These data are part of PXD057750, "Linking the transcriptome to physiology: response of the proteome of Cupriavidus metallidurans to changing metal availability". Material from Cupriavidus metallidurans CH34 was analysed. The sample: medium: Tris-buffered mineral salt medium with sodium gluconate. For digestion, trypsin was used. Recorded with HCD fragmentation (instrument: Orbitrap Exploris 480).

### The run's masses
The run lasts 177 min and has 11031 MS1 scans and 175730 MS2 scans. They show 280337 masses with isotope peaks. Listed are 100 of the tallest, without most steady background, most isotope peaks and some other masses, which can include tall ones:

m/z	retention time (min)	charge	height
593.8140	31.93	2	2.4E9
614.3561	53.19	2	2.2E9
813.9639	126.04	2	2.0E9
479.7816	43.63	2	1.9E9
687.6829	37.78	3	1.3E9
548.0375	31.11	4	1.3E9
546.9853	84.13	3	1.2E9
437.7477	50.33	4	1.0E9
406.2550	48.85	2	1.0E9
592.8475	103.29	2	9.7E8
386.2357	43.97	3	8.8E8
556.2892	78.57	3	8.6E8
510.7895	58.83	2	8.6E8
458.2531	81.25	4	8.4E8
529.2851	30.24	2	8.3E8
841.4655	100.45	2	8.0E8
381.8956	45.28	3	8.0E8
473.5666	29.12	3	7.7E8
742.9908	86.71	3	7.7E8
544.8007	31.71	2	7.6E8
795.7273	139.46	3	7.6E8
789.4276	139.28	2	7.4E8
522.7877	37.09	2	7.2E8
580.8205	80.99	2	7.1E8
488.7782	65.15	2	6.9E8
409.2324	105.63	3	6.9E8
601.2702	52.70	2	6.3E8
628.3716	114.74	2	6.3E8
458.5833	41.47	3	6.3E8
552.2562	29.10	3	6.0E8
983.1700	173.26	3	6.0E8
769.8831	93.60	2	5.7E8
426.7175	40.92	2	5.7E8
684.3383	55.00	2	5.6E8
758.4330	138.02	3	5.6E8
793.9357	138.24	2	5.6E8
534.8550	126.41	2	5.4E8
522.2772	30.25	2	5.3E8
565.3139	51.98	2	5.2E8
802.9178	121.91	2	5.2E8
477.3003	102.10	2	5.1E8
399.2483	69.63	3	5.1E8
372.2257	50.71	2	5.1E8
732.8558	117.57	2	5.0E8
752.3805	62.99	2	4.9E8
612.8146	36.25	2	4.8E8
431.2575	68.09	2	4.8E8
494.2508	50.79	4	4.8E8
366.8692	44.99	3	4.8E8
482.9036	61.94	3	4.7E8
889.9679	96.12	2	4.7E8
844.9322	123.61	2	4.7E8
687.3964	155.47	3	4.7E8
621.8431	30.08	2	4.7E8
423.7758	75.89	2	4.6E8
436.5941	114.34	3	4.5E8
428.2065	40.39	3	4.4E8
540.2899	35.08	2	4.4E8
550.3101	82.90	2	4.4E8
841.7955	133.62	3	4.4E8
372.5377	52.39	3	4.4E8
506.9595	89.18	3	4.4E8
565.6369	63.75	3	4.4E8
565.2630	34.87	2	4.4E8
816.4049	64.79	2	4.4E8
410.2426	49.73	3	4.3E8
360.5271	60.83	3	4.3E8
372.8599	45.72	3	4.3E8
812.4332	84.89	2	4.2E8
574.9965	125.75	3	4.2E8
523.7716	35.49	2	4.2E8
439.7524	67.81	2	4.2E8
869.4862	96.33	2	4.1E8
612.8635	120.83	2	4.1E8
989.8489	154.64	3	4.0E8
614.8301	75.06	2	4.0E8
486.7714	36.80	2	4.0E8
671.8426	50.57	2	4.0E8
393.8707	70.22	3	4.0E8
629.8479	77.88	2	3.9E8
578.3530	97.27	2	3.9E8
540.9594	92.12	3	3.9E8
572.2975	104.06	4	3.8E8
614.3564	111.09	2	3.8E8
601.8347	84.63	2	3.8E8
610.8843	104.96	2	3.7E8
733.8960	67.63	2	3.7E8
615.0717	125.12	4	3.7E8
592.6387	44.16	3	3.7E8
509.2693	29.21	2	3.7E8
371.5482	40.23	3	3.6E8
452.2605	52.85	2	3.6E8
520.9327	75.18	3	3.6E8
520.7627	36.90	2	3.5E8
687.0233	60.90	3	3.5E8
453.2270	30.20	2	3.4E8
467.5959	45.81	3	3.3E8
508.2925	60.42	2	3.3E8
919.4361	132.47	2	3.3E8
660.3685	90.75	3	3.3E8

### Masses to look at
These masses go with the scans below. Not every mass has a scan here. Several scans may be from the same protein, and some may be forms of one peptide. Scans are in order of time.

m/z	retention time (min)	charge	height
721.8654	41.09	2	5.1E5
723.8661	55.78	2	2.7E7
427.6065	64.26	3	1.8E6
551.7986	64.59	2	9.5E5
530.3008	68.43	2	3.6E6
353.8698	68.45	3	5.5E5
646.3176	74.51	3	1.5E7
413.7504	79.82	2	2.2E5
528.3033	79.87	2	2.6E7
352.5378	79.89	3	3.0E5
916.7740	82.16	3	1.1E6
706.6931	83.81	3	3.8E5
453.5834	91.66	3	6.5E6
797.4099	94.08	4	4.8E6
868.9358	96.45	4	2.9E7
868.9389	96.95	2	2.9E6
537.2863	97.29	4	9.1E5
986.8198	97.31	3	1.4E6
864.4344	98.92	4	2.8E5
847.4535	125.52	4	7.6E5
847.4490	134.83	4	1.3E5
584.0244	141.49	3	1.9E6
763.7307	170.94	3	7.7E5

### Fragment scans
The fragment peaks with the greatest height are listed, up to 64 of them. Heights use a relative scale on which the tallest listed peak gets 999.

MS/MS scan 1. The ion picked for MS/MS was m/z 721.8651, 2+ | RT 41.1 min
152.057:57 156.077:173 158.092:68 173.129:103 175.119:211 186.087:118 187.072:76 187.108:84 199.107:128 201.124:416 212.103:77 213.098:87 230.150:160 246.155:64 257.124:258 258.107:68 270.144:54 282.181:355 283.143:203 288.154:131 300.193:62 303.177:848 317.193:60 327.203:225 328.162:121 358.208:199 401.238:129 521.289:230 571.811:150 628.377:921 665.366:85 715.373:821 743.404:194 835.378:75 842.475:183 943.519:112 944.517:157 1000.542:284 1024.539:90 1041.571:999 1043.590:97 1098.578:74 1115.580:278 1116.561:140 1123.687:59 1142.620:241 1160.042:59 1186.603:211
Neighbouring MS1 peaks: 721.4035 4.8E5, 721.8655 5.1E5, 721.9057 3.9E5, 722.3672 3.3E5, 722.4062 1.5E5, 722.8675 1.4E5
Peak annotations:
175.119  y1
246.155  y2
317.193  y3
628.377  y6
743.404  y7
842.475  y8
943.519  y9
1000.542  y10
1186.603  y12
257.124  b3
328.162  b4
158.092  y1-17
Proposed peptide: AGQADGTVDPTLAAR (prob. 99%)

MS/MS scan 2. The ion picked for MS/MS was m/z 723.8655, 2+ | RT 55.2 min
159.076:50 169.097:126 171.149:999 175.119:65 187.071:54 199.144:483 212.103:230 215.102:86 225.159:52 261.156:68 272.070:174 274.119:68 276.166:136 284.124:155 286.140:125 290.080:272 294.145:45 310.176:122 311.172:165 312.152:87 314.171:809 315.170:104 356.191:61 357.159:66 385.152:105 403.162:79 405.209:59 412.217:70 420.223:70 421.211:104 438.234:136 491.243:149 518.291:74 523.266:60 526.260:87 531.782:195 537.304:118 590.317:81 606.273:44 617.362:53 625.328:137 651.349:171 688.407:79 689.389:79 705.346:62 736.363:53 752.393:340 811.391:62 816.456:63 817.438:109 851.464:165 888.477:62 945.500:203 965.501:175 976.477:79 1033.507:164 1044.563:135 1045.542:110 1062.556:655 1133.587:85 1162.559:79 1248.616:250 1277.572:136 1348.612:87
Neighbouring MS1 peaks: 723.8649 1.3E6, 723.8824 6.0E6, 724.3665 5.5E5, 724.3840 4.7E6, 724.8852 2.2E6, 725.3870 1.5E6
Peak annotations:
261.156  y2
491.243  y4
590.317  y5
689.389  y6
817.438  y8
888.477  y9
945.500  y10
1044.563  y11
290.080  b2
403.162  b3
272.070  b2-18
385.152  b3-18
Proposed peptide: EC[+57.0215]LVGAGAVVTENK (prob. 99%)
Probable second peptide in the scan: VVDAPNVTNVQYK (2+, m/z 723.88): b2 199.144, y2 310.176, b3 314.171, y3 438.234, y4 537.304, y5 651.349, y6 752.393, y7 851.464, y8 965.501, y9 1062.556, y10 1133.587, y11 1248.616

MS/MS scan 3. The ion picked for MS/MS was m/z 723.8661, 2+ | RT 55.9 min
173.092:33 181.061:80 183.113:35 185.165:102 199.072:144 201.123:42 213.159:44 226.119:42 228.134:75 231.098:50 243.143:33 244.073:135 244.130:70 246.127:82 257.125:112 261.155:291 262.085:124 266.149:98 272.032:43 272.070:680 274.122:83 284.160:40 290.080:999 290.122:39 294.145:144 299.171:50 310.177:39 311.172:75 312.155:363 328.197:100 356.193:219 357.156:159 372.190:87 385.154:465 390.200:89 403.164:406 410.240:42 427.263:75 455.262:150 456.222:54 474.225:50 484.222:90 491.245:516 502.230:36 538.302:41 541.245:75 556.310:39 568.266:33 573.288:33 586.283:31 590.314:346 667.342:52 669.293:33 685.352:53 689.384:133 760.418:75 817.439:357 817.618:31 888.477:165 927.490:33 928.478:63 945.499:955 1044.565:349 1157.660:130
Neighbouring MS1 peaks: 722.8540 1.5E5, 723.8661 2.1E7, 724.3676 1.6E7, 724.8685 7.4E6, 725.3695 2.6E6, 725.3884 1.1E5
The same precursor as scan 2. The peaks in common include that scan's y2, y4, y5, y6, y8, y9, y10 and y11.
Peak annotations:
261.155  y2
390.200  y3
491.245  y4
590.314  y5
689.384  y6
760.418  y7
817.439  y8
888.477  y9
945.499  y10
1044.565  y11
1157.660  y12
290.080  b2
403.164  b3
502.230  b4
243.143  y2-18
244.130  y2-17
372.190  y3-18
573.288  y5-17
927.490  y10-18
928.478  y10-17
272.070  b2-18
385.154  b3-18
484.222  b4-18
541.245  b5-18
262.085  a2
183.113  internal VT-18
185.165  internal LV-28
201.123  internal VT
213.159  internal LV
228.134  internal VGA
231.098  internal TE
246.127  internal C[+57.0215]L-28
257.125  internal GAGA
274.122  internal C[+57.0215]L
299.171  internal AGAV
Proposed peptide: EC[+57.0215]LVGAGAVVTENK (prob. 99%)

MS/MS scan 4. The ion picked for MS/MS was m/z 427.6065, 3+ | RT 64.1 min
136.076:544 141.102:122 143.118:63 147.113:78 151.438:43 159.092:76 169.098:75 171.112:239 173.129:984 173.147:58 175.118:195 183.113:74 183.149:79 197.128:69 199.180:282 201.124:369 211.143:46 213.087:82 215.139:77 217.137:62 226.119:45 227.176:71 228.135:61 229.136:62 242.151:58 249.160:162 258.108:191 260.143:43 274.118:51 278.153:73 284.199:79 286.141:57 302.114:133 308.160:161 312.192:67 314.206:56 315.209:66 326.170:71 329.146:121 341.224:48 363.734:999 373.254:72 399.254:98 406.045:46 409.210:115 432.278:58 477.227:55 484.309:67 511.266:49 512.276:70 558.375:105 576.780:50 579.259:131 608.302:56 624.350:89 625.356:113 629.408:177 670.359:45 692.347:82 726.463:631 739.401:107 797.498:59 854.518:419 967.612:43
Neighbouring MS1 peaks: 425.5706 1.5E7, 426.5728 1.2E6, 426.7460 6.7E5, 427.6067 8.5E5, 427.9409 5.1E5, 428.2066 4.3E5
Peak annotations:
175.118  y1
373.254  y3
558.375  y4
629.408  y5
315.209  y5^2
726.463  y6
363.734  y6^2
797.498  y7
399.254  y7^2
854.518  y8
967.612  y9
201.124  b2
314.206  b3
484.309  b5
183.113  b2-18
173.129  a2
141.102  internal AP-28
143.118  internal LG-28
169.098  internal AP
171.112  internal LG
199.180  internal LI-28
226.119  internal GAP
227.176  internal LI
242.151  internal LGA
284.199  internal ILG
Proposed peptide: SLILGAPAK[+57.0215]VVR (prob. 90%)

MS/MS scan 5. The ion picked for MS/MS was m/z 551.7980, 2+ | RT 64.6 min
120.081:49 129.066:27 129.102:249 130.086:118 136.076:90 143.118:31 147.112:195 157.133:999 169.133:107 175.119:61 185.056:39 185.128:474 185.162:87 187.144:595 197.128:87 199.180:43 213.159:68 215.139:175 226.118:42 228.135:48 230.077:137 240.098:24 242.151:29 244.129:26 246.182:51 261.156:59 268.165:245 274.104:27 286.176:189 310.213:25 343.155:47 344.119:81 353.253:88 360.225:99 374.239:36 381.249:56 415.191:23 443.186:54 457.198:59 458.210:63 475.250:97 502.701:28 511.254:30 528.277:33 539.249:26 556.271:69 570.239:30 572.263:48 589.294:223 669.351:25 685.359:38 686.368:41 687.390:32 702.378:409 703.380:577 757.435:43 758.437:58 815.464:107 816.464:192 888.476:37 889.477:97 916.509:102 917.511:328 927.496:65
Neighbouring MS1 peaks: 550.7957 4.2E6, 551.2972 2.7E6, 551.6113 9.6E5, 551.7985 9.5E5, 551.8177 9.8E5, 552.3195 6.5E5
Peak annotations: no assignments
Proposed peptide: no reliable match
Some peaks fit a peptide that may have been co-isolated: ALTILNDNVK (2+, m/z 550.82): y1 147.112, b2 185.128, y2 246.182, b3 286.176, y3 360.225, y4 475.250, y5 589.294, y6 702.378, y7 815.464, y8 916.509

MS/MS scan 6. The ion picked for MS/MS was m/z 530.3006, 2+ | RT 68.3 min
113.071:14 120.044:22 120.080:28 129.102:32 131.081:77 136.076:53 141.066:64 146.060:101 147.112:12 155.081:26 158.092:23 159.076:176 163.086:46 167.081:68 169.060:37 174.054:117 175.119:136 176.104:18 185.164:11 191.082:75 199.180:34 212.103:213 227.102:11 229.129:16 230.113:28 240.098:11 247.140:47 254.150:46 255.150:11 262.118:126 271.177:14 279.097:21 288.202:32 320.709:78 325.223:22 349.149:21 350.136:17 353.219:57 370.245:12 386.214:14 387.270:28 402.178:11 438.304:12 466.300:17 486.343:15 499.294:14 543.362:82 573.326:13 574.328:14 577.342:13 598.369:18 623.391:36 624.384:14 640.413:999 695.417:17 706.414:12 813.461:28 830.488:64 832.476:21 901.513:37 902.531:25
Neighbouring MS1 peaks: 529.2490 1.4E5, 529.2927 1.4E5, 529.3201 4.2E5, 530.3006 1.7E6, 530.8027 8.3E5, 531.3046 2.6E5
Peak annotations:
175.119  y1
288.202  y2
387.270  y3
486.343  y4
543.362  y5
640.413  y6
320.709  y6^2
830.488  y7
159.076  b2
230.113  b3
158.092  y1-17
271.177  y2-17
370.245  y3-17
623.391  y6-17
813.461  y7-17
141.066  b2-18
212.103  b3-18
402.178  b4-18
131.081  a2
155.081  internal PG
254.150  internal PGV
262.118  internal AW[+3.9949]
349.149  internal SAW[+3.9949]
353.219  internal PGVV
466.300  internal PGVVI
Proposed peptide: ASAW[+3.9949]PGVVIR (prob. 90%)

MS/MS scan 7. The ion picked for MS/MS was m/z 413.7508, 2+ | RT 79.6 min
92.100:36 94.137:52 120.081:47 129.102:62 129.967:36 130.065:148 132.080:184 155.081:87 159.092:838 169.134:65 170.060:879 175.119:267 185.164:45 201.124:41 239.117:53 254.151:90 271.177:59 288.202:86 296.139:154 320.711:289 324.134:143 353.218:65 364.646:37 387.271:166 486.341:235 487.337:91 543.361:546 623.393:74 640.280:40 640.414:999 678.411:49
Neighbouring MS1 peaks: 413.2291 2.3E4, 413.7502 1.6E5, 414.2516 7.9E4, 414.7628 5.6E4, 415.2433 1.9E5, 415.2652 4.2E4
Compared with scan 6, the neutral mass is about 233.10 Da lighter. Recurring here: scan 6's y1, y2, y3, y4, y5, y6 and y6^2.
Peak annotations:
175.119  y1
288.202  y2
387.271  y3
486.341  y4
543.361  y5
640.414  y6
320.711  y6^2
271.177  y2-17
623.393  y6-17
155.081  internal PG
254.151  internal PGV
353.218  internal PGVV
159.092  immonium W
Proposed peptide: WPGVVIR (prob. 99%)

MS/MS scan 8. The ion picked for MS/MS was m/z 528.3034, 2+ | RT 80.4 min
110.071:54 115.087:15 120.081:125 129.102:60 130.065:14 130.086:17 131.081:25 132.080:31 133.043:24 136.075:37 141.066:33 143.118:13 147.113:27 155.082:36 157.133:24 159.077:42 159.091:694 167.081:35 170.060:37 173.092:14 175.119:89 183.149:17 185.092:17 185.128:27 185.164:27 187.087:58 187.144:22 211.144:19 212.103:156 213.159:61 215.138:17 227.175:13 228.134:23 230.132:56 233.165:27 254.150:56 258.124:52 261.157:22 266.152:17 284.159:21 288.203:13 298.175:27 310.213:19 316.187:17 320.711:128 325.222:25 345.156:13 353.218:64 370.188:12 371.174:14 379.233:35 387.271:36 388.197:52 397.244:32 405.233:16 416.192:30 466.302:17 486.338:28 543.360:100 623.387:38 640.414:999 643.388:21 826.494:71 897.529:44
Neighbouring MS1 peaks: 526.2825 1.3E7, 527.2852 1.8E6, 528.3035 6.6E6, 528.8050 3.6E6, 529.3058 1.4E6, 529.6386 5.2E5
Relative to scan 6, this peptide measures about 3.99 Da lighter. Recurring here: that scan's b2, y1, y2, y3, y4, y5, y6 and y6^2. Moved by the same mass: that scan's y7 to 826.494.
Peak annotations:
175.119  y1
288.203  y2
387.271  y3
486.338  y4
543.360  y5
640.414  y6
320.711  y6^2
826.494  y7
897.529  y8
159.077  b2
416.192  b4
623.387  y6-17
405.233  y7-17^2
141.066  b2-18
212.103  b3-18
131.081  a2
388.197  a4
155.082  internal PG
185.164  internal VI-28
213.159  internal VI
254.150  internal PGV
258.124  internal AW
345.156  internal SAW
353.218  internal PGVV
466.302  internal PGVVI
159.091  immonium W
Proposed peptide: ASAWPGVVIR (prob. 99%)

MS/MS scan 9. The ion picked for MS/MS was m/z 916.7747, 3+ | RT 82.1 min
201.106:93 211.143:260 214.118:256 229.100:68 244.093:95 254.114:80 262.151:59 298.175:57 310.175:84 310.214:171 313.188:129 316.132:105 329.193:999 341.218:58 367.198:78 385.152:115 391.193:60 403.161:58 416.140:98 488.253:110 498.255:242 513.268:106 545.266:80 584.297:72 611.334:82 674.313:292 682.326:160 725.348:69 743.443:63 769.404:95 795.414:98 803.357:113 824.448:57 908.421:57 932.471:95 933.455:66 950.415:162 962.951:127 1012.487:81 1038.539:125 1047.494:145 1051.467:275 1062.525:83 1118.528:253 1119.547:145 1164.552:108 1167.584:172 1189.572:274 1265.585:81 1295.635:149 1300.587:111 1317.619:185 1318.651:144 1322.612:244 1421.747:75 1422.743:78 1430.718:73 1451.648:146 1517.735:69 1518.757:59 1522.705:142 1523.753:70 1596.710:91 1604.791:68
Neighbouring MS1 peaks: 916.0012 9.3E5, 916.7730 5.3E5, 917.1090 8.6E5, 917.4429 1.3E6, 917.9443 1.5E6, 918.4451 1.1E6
Peak annotations:
329.193  y3
545.266  y5
682.326  y6
795.414  y7
1038.539  y10
1167.584  y11
584.297  y11^2
1295.635  y12
962.951  y18^2
1012.487  y19^2
416.140  b4
725.348  b7
310.214  internal PIV
Proposed peptide: GDNEPIVVGEDTNIQEGSVLHTDPGR (prob. 90%)

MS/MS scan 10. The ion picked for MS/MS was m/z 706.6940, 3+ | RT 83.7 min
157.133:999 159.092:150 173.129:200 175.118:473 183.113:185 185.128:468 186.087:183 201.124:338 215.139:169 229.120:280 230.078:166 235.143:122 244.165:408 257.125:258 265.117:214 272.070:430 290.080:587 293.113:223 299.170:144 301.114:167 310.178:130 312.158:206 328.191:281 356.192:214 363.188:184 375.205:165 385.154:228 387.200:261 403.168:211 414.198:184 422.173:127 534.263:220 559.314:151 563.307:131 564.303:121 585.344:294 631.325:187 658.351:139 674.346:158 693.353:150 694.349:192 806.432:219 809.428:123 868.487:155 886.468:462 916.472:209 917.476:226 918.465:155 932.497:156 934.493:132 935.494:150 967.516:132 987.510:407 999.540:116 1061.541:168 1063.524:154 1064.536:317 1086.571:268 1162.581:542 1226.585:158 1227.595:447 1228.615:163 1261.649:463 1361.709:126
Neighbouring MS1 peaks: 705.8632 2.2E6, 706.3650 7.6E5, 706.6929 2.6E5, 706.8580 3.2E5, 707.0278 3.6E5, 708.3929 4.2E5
Relative to scan 3, the neutral mass is about 671.34 Da heavier. Shared peaks include that scan's b2 and b3. Moved by the same mass: that scan's y2 to 932.497 (y7 here), y3 to 1061.541 (y8 here), y4 to 1162.581 (y9 here), y5 to 1261.649 (y10 here).
Peak annotations:
175.118  y1
387.200  y3
534.263  y4
932.497  y7
1061.541  y8
1162.581  y9
1261.649  y10
631.325  y10^2
290.080  b2
403.168  b3
272.070  b2-18
385.154  b3-18
186.087  internal GAG
257.125  internal GAGA
299.170  internal AGAV
Proposed peptide: EC[+57.0215]LVGAGAVVTENK[+57.0215]VFPDR (prob. 70%)

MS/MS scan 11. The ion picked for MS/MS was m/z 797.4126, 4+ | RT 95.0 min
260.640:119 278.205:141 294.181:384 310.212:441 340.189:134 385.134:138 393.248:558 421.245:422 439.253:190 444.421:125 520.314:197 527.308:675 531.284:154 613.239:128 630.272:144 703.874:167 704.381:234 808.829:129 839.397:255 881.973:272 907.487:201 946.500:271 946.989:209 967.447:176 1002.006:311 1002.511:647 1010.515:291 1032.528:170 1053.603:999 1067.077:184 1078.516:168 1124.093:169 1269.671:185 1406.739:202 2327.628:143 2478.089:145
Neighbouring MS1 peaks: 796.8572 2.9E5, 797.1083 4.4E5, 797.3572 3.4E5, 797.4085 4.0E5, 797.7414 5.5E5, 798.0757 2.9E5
Peak annotations:
1053.603  y10
527.308  y10^2
1269.671  y12
1406.739  y13
703.874  y13^2
881.973  y17^2
946.500  y18^2
1010.515  y19^2
1067.077  y20^2
1124.093  y21^2
340.189  b3
439.253  b4
1002.006  y19-17^2
421.245  b4-18
520.314  b5-18
310.212  internal PIV
704.381  y13^2 M+1
1002.511  y19-17^2 M+1
Proposed peptide: EPIVVGEDTNIQEGSVLHTDPGRPLTLGDK (prob. 90%)

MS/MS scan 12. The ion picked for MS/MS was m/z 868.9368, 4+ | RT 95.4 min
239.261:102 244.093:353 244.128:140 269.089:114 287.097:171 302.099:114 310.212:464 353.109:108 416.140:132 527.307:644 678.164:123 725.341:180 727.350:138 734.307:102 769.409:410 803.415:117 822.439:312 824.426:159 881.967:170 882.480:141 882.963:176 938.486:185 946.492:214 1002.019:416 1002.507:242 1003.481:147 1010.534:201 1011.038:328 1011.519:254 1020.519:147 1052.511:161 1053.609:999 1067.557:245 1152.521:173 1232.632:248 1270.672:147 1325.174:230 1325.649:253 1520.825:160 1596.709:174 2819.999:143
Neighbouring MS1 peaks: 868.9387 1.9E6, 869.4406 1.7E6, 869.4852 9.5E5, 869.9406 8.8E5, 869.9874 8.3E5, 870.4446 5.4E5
Compared with scan 11, this peptide measures about 286.10 Da heavier. The peaks in common include scan 11's y10, y10^2, y17^2, y18^2 and y19^2. Moved by the same mass: that scan's b4 to 725.341 (b7 here).
Peak annotations:
1053.609  y10
527.307  y10^2
881.967  y17^2
946.492  y18^2
1010.534  y19^2
1325.174  y25^2
287.097  b3
416.140  b4
725.341  b7
824.426  b8
244.128  y2-18
1002.019  y19-17^2
269.089  b3-18
302.099  internal GED
310.212  internal PIV
1011.038  y19^2 M+1
Proposed peptide: GDNEPIVVGEDTNIQEGSVLHTDPGRPLTLGDK (prob. 90%)

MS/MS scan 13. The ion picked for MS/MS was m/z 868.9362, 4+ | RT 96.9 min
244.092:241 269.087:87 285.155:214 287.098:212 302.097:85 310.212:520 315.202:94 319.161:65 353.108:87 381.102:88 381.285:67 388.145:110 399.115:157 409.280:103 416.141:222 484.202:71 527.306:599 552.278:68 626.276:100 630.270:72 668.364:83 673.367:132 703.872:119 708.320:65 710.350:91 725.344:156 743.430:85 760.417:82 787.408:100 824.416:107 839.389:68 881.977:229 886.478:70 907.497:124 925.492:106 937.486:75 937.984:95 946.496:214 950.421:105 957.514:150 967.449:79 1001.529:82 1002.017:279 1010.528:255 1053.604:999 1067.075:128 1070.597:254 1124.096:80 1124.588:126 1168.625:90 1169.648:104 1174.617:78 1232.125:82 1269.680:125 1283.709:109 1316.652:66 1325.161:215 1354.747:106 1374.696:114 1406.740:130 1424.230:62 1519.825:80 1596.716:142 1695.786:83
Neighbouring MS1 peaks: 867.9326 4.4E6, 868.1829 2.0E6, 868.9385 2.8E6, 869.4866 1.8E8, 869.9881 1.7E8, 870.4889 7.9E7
Same precursor as scan 12, but 2 min later. The peaks in common include that scan's b7, b8, y10, y10^2, y17^2, y18^2, y19^2 and y25^2.
Peak annotations:
319.161  y3
743.430  y7
1053.604  y10
527.306  y10^2
1168.625  y11
1269.680  y12
1406.740  y13
703.872  y13^2
1519.825  y14
760.417  y14^2
881.977  y17^2
946.496  y18^2
1010.528  y19^2
1067.075  y20^2
1124.096  y21^2
1174.617  y22^2
1232.125  y23^2
1325.161  y25^2
1374.696  y26^2
1424.230  y27^2
287.098  b3
416.141  b4
626.276  b6
725.344  b7
824.416  b8
937.486  y18-18^2
937.984  y18-17^2
1001.529  y19-18^2
1002.017  y19-17^2
1316.652  y25-17^2
269.087  b3-18
399.115  b4-17
708.320  b7-17
388.145  a4
244.092  internal NE
302.097  internal GED
310.212  internal PIV
409.280  internal PIVV
1124.588  y21^2 M+1
Proposed peptide: GDNEPIVVGEDTNIQEGSVLHTDPGRPLTLGDK (prob. 99%)

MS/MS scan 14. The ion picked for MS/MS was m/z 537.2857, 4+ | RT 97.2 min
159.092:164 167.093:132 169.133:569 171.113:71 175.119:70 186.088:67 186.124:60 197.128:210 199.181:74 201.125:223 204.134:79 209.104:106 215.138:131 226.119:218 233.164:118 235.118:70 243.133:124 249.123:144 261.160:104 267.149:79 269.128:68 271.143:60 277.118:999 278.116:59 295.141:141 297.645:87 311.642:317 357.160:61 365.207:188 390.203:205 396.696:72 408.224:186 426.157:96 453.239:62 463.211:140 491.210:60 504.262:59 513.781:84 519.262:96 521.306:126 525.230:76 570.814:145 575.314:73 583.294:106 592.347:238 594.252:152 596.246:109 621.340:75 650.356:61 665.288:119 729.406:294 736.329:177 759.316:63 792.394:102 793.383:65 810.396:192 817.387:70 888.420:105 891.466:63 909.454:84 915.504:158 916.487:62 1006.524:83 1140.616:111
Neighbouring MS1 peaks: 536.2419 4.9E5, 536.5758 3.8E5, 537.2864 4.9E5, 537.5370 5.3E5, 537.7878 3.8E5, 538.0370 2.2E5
Peak annotations:
175.119  y1
226.119  y3^2
792.394  y6
396.696  y6^2
453.239  y7^2
1006.524  y8
243.133  b2
1140.616  b11
888.420  y7-17
215.138  a2
Proposed peptide: ELAAIVAEELTTLGHFFER (prob. 35%)

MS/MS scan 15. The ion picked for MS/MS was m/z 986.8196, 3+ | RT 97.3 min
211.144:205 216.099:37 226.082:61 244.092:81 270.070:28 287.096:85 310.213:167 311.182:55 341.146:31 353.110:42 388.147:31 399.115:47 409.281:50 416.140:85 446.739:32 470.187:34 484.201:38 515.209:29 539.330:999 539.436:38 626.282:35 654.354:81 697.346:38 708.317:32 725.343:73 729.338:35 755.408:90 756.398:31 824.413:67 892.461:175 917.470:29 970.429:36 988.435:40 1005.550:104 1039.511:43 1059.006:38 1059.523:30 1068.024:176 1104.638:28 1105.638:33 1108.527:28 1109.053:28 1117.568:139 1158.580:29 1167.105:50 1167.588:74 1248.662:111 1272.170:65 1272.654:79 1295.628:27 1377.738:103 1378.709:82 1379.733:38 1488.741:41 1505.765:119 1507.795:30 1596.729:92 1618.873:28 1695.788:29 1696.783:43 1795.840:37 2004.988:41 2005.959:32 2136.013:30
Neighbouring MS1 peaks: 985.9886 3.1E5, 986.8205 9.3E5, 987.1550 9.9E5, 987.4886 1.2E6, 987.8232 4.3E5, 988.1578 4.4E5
Relative to scan 9, this peptide measures about 210.13 Da heavier. Shared peaks include that scan's b4 and b7. Moved by the same mass: that scan's y3 to 539.330 (y5 here), y5 to 755.408 (y7 here), y6 to 892.461 (y8 here), y7 to 1005.550 (y9 here), y10 to 1248.662 (y12 here).
Peak annotations:
539.330  y5
654.354  y6
755.408  y7
892.461  y8
446.739  y8^2
1005.550  y9
1104.638  y10
1248.662  y12
1377.738  y13
1505.765  y14
1618.873  y15
917.470  y17^2
1039.511  y19^2
1068.024  y20^2
1117.568  y21^2
1167.105  y22^2
1272.170  y24^2
287.096  b3
416.140  b4
626.282  b6
725.343  b7
824.413  b8
211.144  y2-18
1488.741  y14-17
1059.006  y20-18^2
1059.523  y20-17^2
1109.053  y21-17^2
1158.580  y22-17^2
270.070  b3-17
399.115  b4-17
708.317  b7-17
388.147  a4
216.099  internal TN
226.082  internal NE-18
244.092  internal NE
310.213  internal PIV
311.182  internal PGR
341.146  internal NEP
409.281  internal PIVV
1105.638  y10 M+1
Proposed peptide: GDNEPIVVGEDTNIQEGSVLHTDPGRPL (prob. 99%)

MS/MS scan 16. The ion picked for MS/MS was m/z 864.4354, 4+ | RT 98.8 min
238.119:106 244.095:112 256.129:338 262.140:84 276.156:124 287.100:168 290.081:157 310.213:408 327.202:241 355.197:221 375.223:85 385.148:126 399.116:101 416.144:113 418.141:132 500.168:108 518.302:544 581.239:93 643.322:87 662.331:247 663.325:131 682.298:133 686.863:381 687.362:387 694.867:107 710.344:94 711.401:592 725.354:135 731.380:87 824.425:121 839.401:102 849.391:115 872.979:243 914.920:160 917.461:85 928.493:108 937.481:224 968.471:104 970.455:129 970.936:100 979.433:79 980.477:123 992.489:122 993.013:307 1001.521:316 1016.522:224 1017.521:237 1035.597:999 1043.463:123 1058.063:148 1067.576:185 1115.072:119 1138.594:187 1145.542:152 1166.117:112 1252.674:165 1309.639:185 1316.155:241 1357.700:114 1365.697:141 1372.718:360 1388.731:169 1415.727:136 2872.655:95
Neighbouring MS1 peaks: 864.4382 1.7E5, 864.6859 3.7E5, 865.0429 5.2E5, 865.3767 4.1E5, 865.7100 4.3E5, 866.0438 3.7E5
Peak annotations:
262.140  y2
1035.597  y10
518.302  y10^2
1388.731  y13
694.867  y13^2
872.979  y17^2
937.481  y18^2
1001.521  y19^2
1058.063  y20^2
1115.072  y21^2
1316.155  y25^2
1365.697  y26^2
287.100  b3
416.144  b4
725.354  b7
824.425  b8
928.493  y18-18^2
993.013  y19-17^2
399.116  b4-17
310.213  internal PIV
Proposed peptide: GDNEPIVVGEDTNIQEGSVLHTDPGRPLT[-18.0106]LGDK (prob. 30%)

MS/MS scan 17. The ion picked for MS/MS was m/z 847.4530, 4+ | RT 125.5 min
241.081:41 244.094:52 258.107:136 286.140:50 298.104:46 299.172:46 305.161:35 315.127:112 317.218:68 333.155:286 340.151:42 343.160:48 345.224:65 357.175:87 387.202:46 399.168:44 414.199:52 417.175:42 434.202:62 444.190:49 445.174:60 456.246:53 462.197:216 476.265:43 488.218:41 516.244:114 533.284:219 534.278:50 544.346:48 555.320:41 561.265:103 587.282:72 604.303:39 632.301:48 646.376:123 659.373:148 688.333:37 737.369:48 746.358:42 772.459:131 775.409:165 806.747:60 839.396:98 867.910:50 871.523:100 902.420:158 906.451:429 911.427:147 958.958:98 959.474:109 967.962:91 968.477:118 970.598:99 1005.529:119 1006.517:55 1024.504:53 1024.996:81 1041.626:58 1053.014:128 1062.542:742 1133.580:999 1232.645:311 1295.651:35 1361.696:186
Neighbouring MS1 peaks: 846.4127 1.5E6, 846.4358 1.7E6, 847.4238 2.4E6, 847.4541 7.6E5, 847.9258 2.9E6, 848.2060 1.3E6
Peak annotations:
317.218  y3
544.346  y6
659.373  y7
772.459  y8
871.523  y9
970.598  y10
1041.626  y11
746.358  b14^2
839.396  b16^2
867.910  b17^2
911.427  b18^2
967.962  b19^2
1024.504  b20^2
1053.014  b21^2
476.265  b5-18
737.369  b14-18^2
902.420  b18-18^2
958.958  b19-18^2
244.094  internal GEG
286.140  internal VGE
299.172  internal GIQ
343.160  internal VGEG
357.175  internal LN[+0.9840]GA
Proposed peptide: VSIGHQAMLHGC[+57.0215]TVGEGSLIGIQAVVLN[+0.9840]GAVIGK (prob. 90%)

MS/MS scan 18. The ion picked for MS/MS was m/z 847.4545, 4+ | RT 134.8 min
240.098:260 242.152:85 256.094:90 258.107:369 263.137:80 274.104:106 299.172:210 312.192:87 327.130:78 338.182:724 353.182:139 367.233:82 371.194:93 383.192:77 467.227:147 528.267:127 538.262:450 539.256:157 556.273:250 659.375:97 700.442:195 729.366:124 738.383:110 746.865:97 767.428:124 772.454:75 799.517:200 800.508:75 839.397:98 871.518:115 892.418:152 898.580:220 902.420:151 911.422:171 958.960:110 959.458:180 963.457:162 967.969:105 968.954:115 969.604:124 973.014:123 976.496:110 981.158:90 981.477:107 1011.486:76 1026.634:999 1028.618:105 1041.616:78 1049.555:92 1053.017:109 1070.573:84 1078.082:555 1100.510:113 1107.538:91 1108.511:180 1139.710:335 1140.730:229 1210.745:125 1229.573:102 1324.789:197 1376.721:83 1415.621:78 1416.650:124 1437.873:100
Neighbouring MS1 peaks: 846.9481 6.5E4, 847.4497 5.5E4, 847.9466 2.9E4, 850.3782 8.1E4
Peak annotations: no assignments
Proposed peptide: unassigned

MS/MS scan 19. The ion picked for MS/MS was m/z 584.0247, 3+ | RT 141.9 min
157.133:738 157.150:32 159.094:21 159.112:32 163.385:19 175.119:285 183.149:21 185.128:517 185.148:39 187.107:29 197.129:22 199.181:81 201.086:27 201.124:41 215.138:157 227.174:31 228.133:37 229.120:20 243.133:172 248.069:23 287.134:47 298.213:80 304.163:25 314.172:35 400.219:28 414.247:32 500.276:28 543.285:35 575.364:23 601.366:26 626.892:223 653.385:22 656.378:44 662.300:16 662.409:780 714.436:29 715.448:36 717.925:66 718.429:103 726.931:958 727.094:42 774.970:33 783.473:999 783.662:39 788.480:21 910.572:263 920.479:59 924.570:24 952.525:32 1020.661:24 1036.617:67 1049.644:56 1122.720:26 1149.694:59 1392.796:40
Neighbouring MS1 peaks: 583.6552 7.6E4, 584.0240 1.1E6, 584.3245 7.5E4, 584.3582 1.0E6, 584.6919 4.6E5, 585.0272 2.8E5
Peak annotations:
175.119  y1
304.163  y2
601.366  y5
910.572  y8
626.892  y11^2
662.409  y12^2
726.931  y13^2
783.473  y14^2
185.128  b2
298.213  b3
1036.617  b10
1149.694  b11
788.480  b15^2
287.134  y2-17
400.219  y3-17
1049.644  y9-17
717.925  y13-18^2
715.448  b14-17^2
157.133  a2
159.112  internal SV-28
187.107  internal SV
197.129  internal PV
199.181  internal LL-28
201.086  internal EA
215.138  internal LE-28
227.174  internal LL
243.133  internal LE
314.172  internal LEA
414.247  internal ASVR
718.429  y13-18^2 M+1
Proposed peptide: ALLEASVRPVLALLER (prob. 99%)

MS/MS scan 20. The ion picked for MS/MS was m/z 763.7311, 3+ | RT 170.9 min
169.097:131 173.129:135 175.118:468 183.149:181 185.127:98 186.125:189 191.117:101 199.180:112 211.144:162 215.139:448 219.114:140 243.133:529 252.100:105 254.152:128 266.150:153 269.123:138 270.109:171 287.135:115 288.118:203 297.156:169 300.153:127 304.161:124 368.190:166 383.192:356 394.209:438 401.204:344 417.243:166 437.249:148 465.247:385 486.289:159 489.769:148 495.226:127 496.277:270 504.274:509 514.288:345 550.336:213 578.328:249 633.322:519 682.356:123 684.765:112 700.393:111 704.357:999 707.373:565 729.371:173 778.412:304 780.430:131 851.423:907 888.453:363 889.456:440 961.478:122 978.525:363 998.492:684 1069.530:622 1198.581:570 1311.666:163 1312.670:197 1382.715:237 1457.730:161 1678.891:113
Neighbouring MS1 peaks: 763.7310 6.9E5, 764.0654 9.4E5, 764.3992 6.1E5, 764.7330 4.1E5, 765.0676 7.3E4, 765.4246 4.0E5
Peak annotations:
175.118  y1
304.161  y2
417.243  y3
504.274  y4
633.322  y5
704.357  y6
851.423  y7
998.492  y8
1069.530  y9
1198.581  y10
1311.666  y11
1382.715  y12
888.453  y16^2
243.133  b2
300.153  b3
401.204  b4
514.288  b5
978.525  b10
287.135  y2-17
383.192  b4-18
496.277  b5-18
215.139  a2
486.289  a5
169.097  internal PA
183.149  internal LP-28
185.127  internal AL
191.117  internal AF-28
211.144  internal LP
219.114  internal AF
266.150  internal PPA
270.109  internal EGT-18
288.118  internal EGT
297.156  internal PAQ
368.190  internal PAQA
394.209  internal PPAQ
465.247  internal PPAQA
495.226  internal EAFF
578.328  internal PPAQAL
1312.670  y11 M+1
Proposed peptide: LEGTLPPAQALEAFFAESIER (prob. 99%)

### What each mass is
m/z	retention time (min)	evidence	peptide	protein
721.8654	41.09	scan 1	AGQADGTVDPTLAAR	Transcriptional regulator, TetR family (Q1LFA3)
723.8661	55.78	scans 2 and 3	EC[+57.0215]LVGAGAVVTENK	paaY
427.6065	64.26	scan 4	SLILGAPAK[+57.0215]VVR	paaY
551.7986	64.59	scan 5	unlabelled	-
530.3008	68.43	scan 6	ASAW[+3.9949]PGVVIR	paaY
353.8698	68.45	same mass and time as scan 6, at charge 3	ASAW[+3.9949]PGVVIR	paaY
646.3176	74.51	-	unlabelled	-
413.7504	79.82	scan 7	WPGVVIR	paaY
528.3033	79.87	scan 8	ASAWPGVVIR	paaY
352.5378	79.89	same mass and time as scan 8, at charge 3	ASAWPGVVIR	paaY
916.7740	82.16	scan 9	GDNEPIVVGEDTNIQEGSVLHTDPGR	paaY
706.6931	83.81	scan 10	EC[+57.0215]LVGAGAVVTENK[+57.0215]VFPDR (uncertain)	paaY, if the peptide is right
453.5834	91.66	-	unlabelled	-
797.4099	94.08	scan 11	EPIVVGEDTNIQEGSVLHTDPGRPLTLGDK	paaY
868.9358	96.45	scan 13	GDNEPIVVGEDTNIQEGSVLHTDPGRPLTLGDK	paaY
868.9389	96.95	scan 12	GDNEPIVVGEDTNIQEGSVLHTDPGRPLTLGDK	paaY
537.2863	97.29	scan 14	ELAAIVAEELTTLGHFFER (only a guess)	Transcriptional regulator, TetR family (Q1LFA3), if the peptide is right
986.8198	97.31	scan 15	GDNEPIVVGEDTNIQEGSVLHTDPGRPL	paaY
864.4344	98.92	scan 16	GDNEPIVVGEDTNIQEGSVLHTDPGRPLT[-18.0106]LGDK (only a guess)	paaY, if the peptide is right
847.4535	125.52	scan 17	VSIGHQAMLHGC[+57.0215]TVGEGSLIGIQAVVLN[+0.9840]GAVIGK	paaY
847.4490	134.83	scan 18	unlabelled	-
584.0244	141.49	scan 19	ALLEASVRPVLALLER	Transcriptional regulator, TetR family (Q1LFA3)
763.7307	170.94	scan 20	LEGTLPPAQALEAFFAESIER	Transcriptional regulator, TetR family (Q1LFA3)

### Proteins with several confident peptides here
- Scans 1, 19 and 20: 3 peptides of Transcriptional regulator, TetR family (Rmet_4307, Q1LFA3). These scans cover residues 74-94, 141-155 and 179-194 of its 200 residues. Scan 14 may belong here too.
- Scans 2, 3, 4, 6, 7, 8, 9, 11, 12, 13, 15 and 17: 9 peptides of Carbonic anhydrase/acetyltransferase, isoleucine patch superfamily (paaY, Q1LPI1). These scans cover residues 35-125 and 131-142 of its 174 residues. Scans 10 and 16 may belong here too.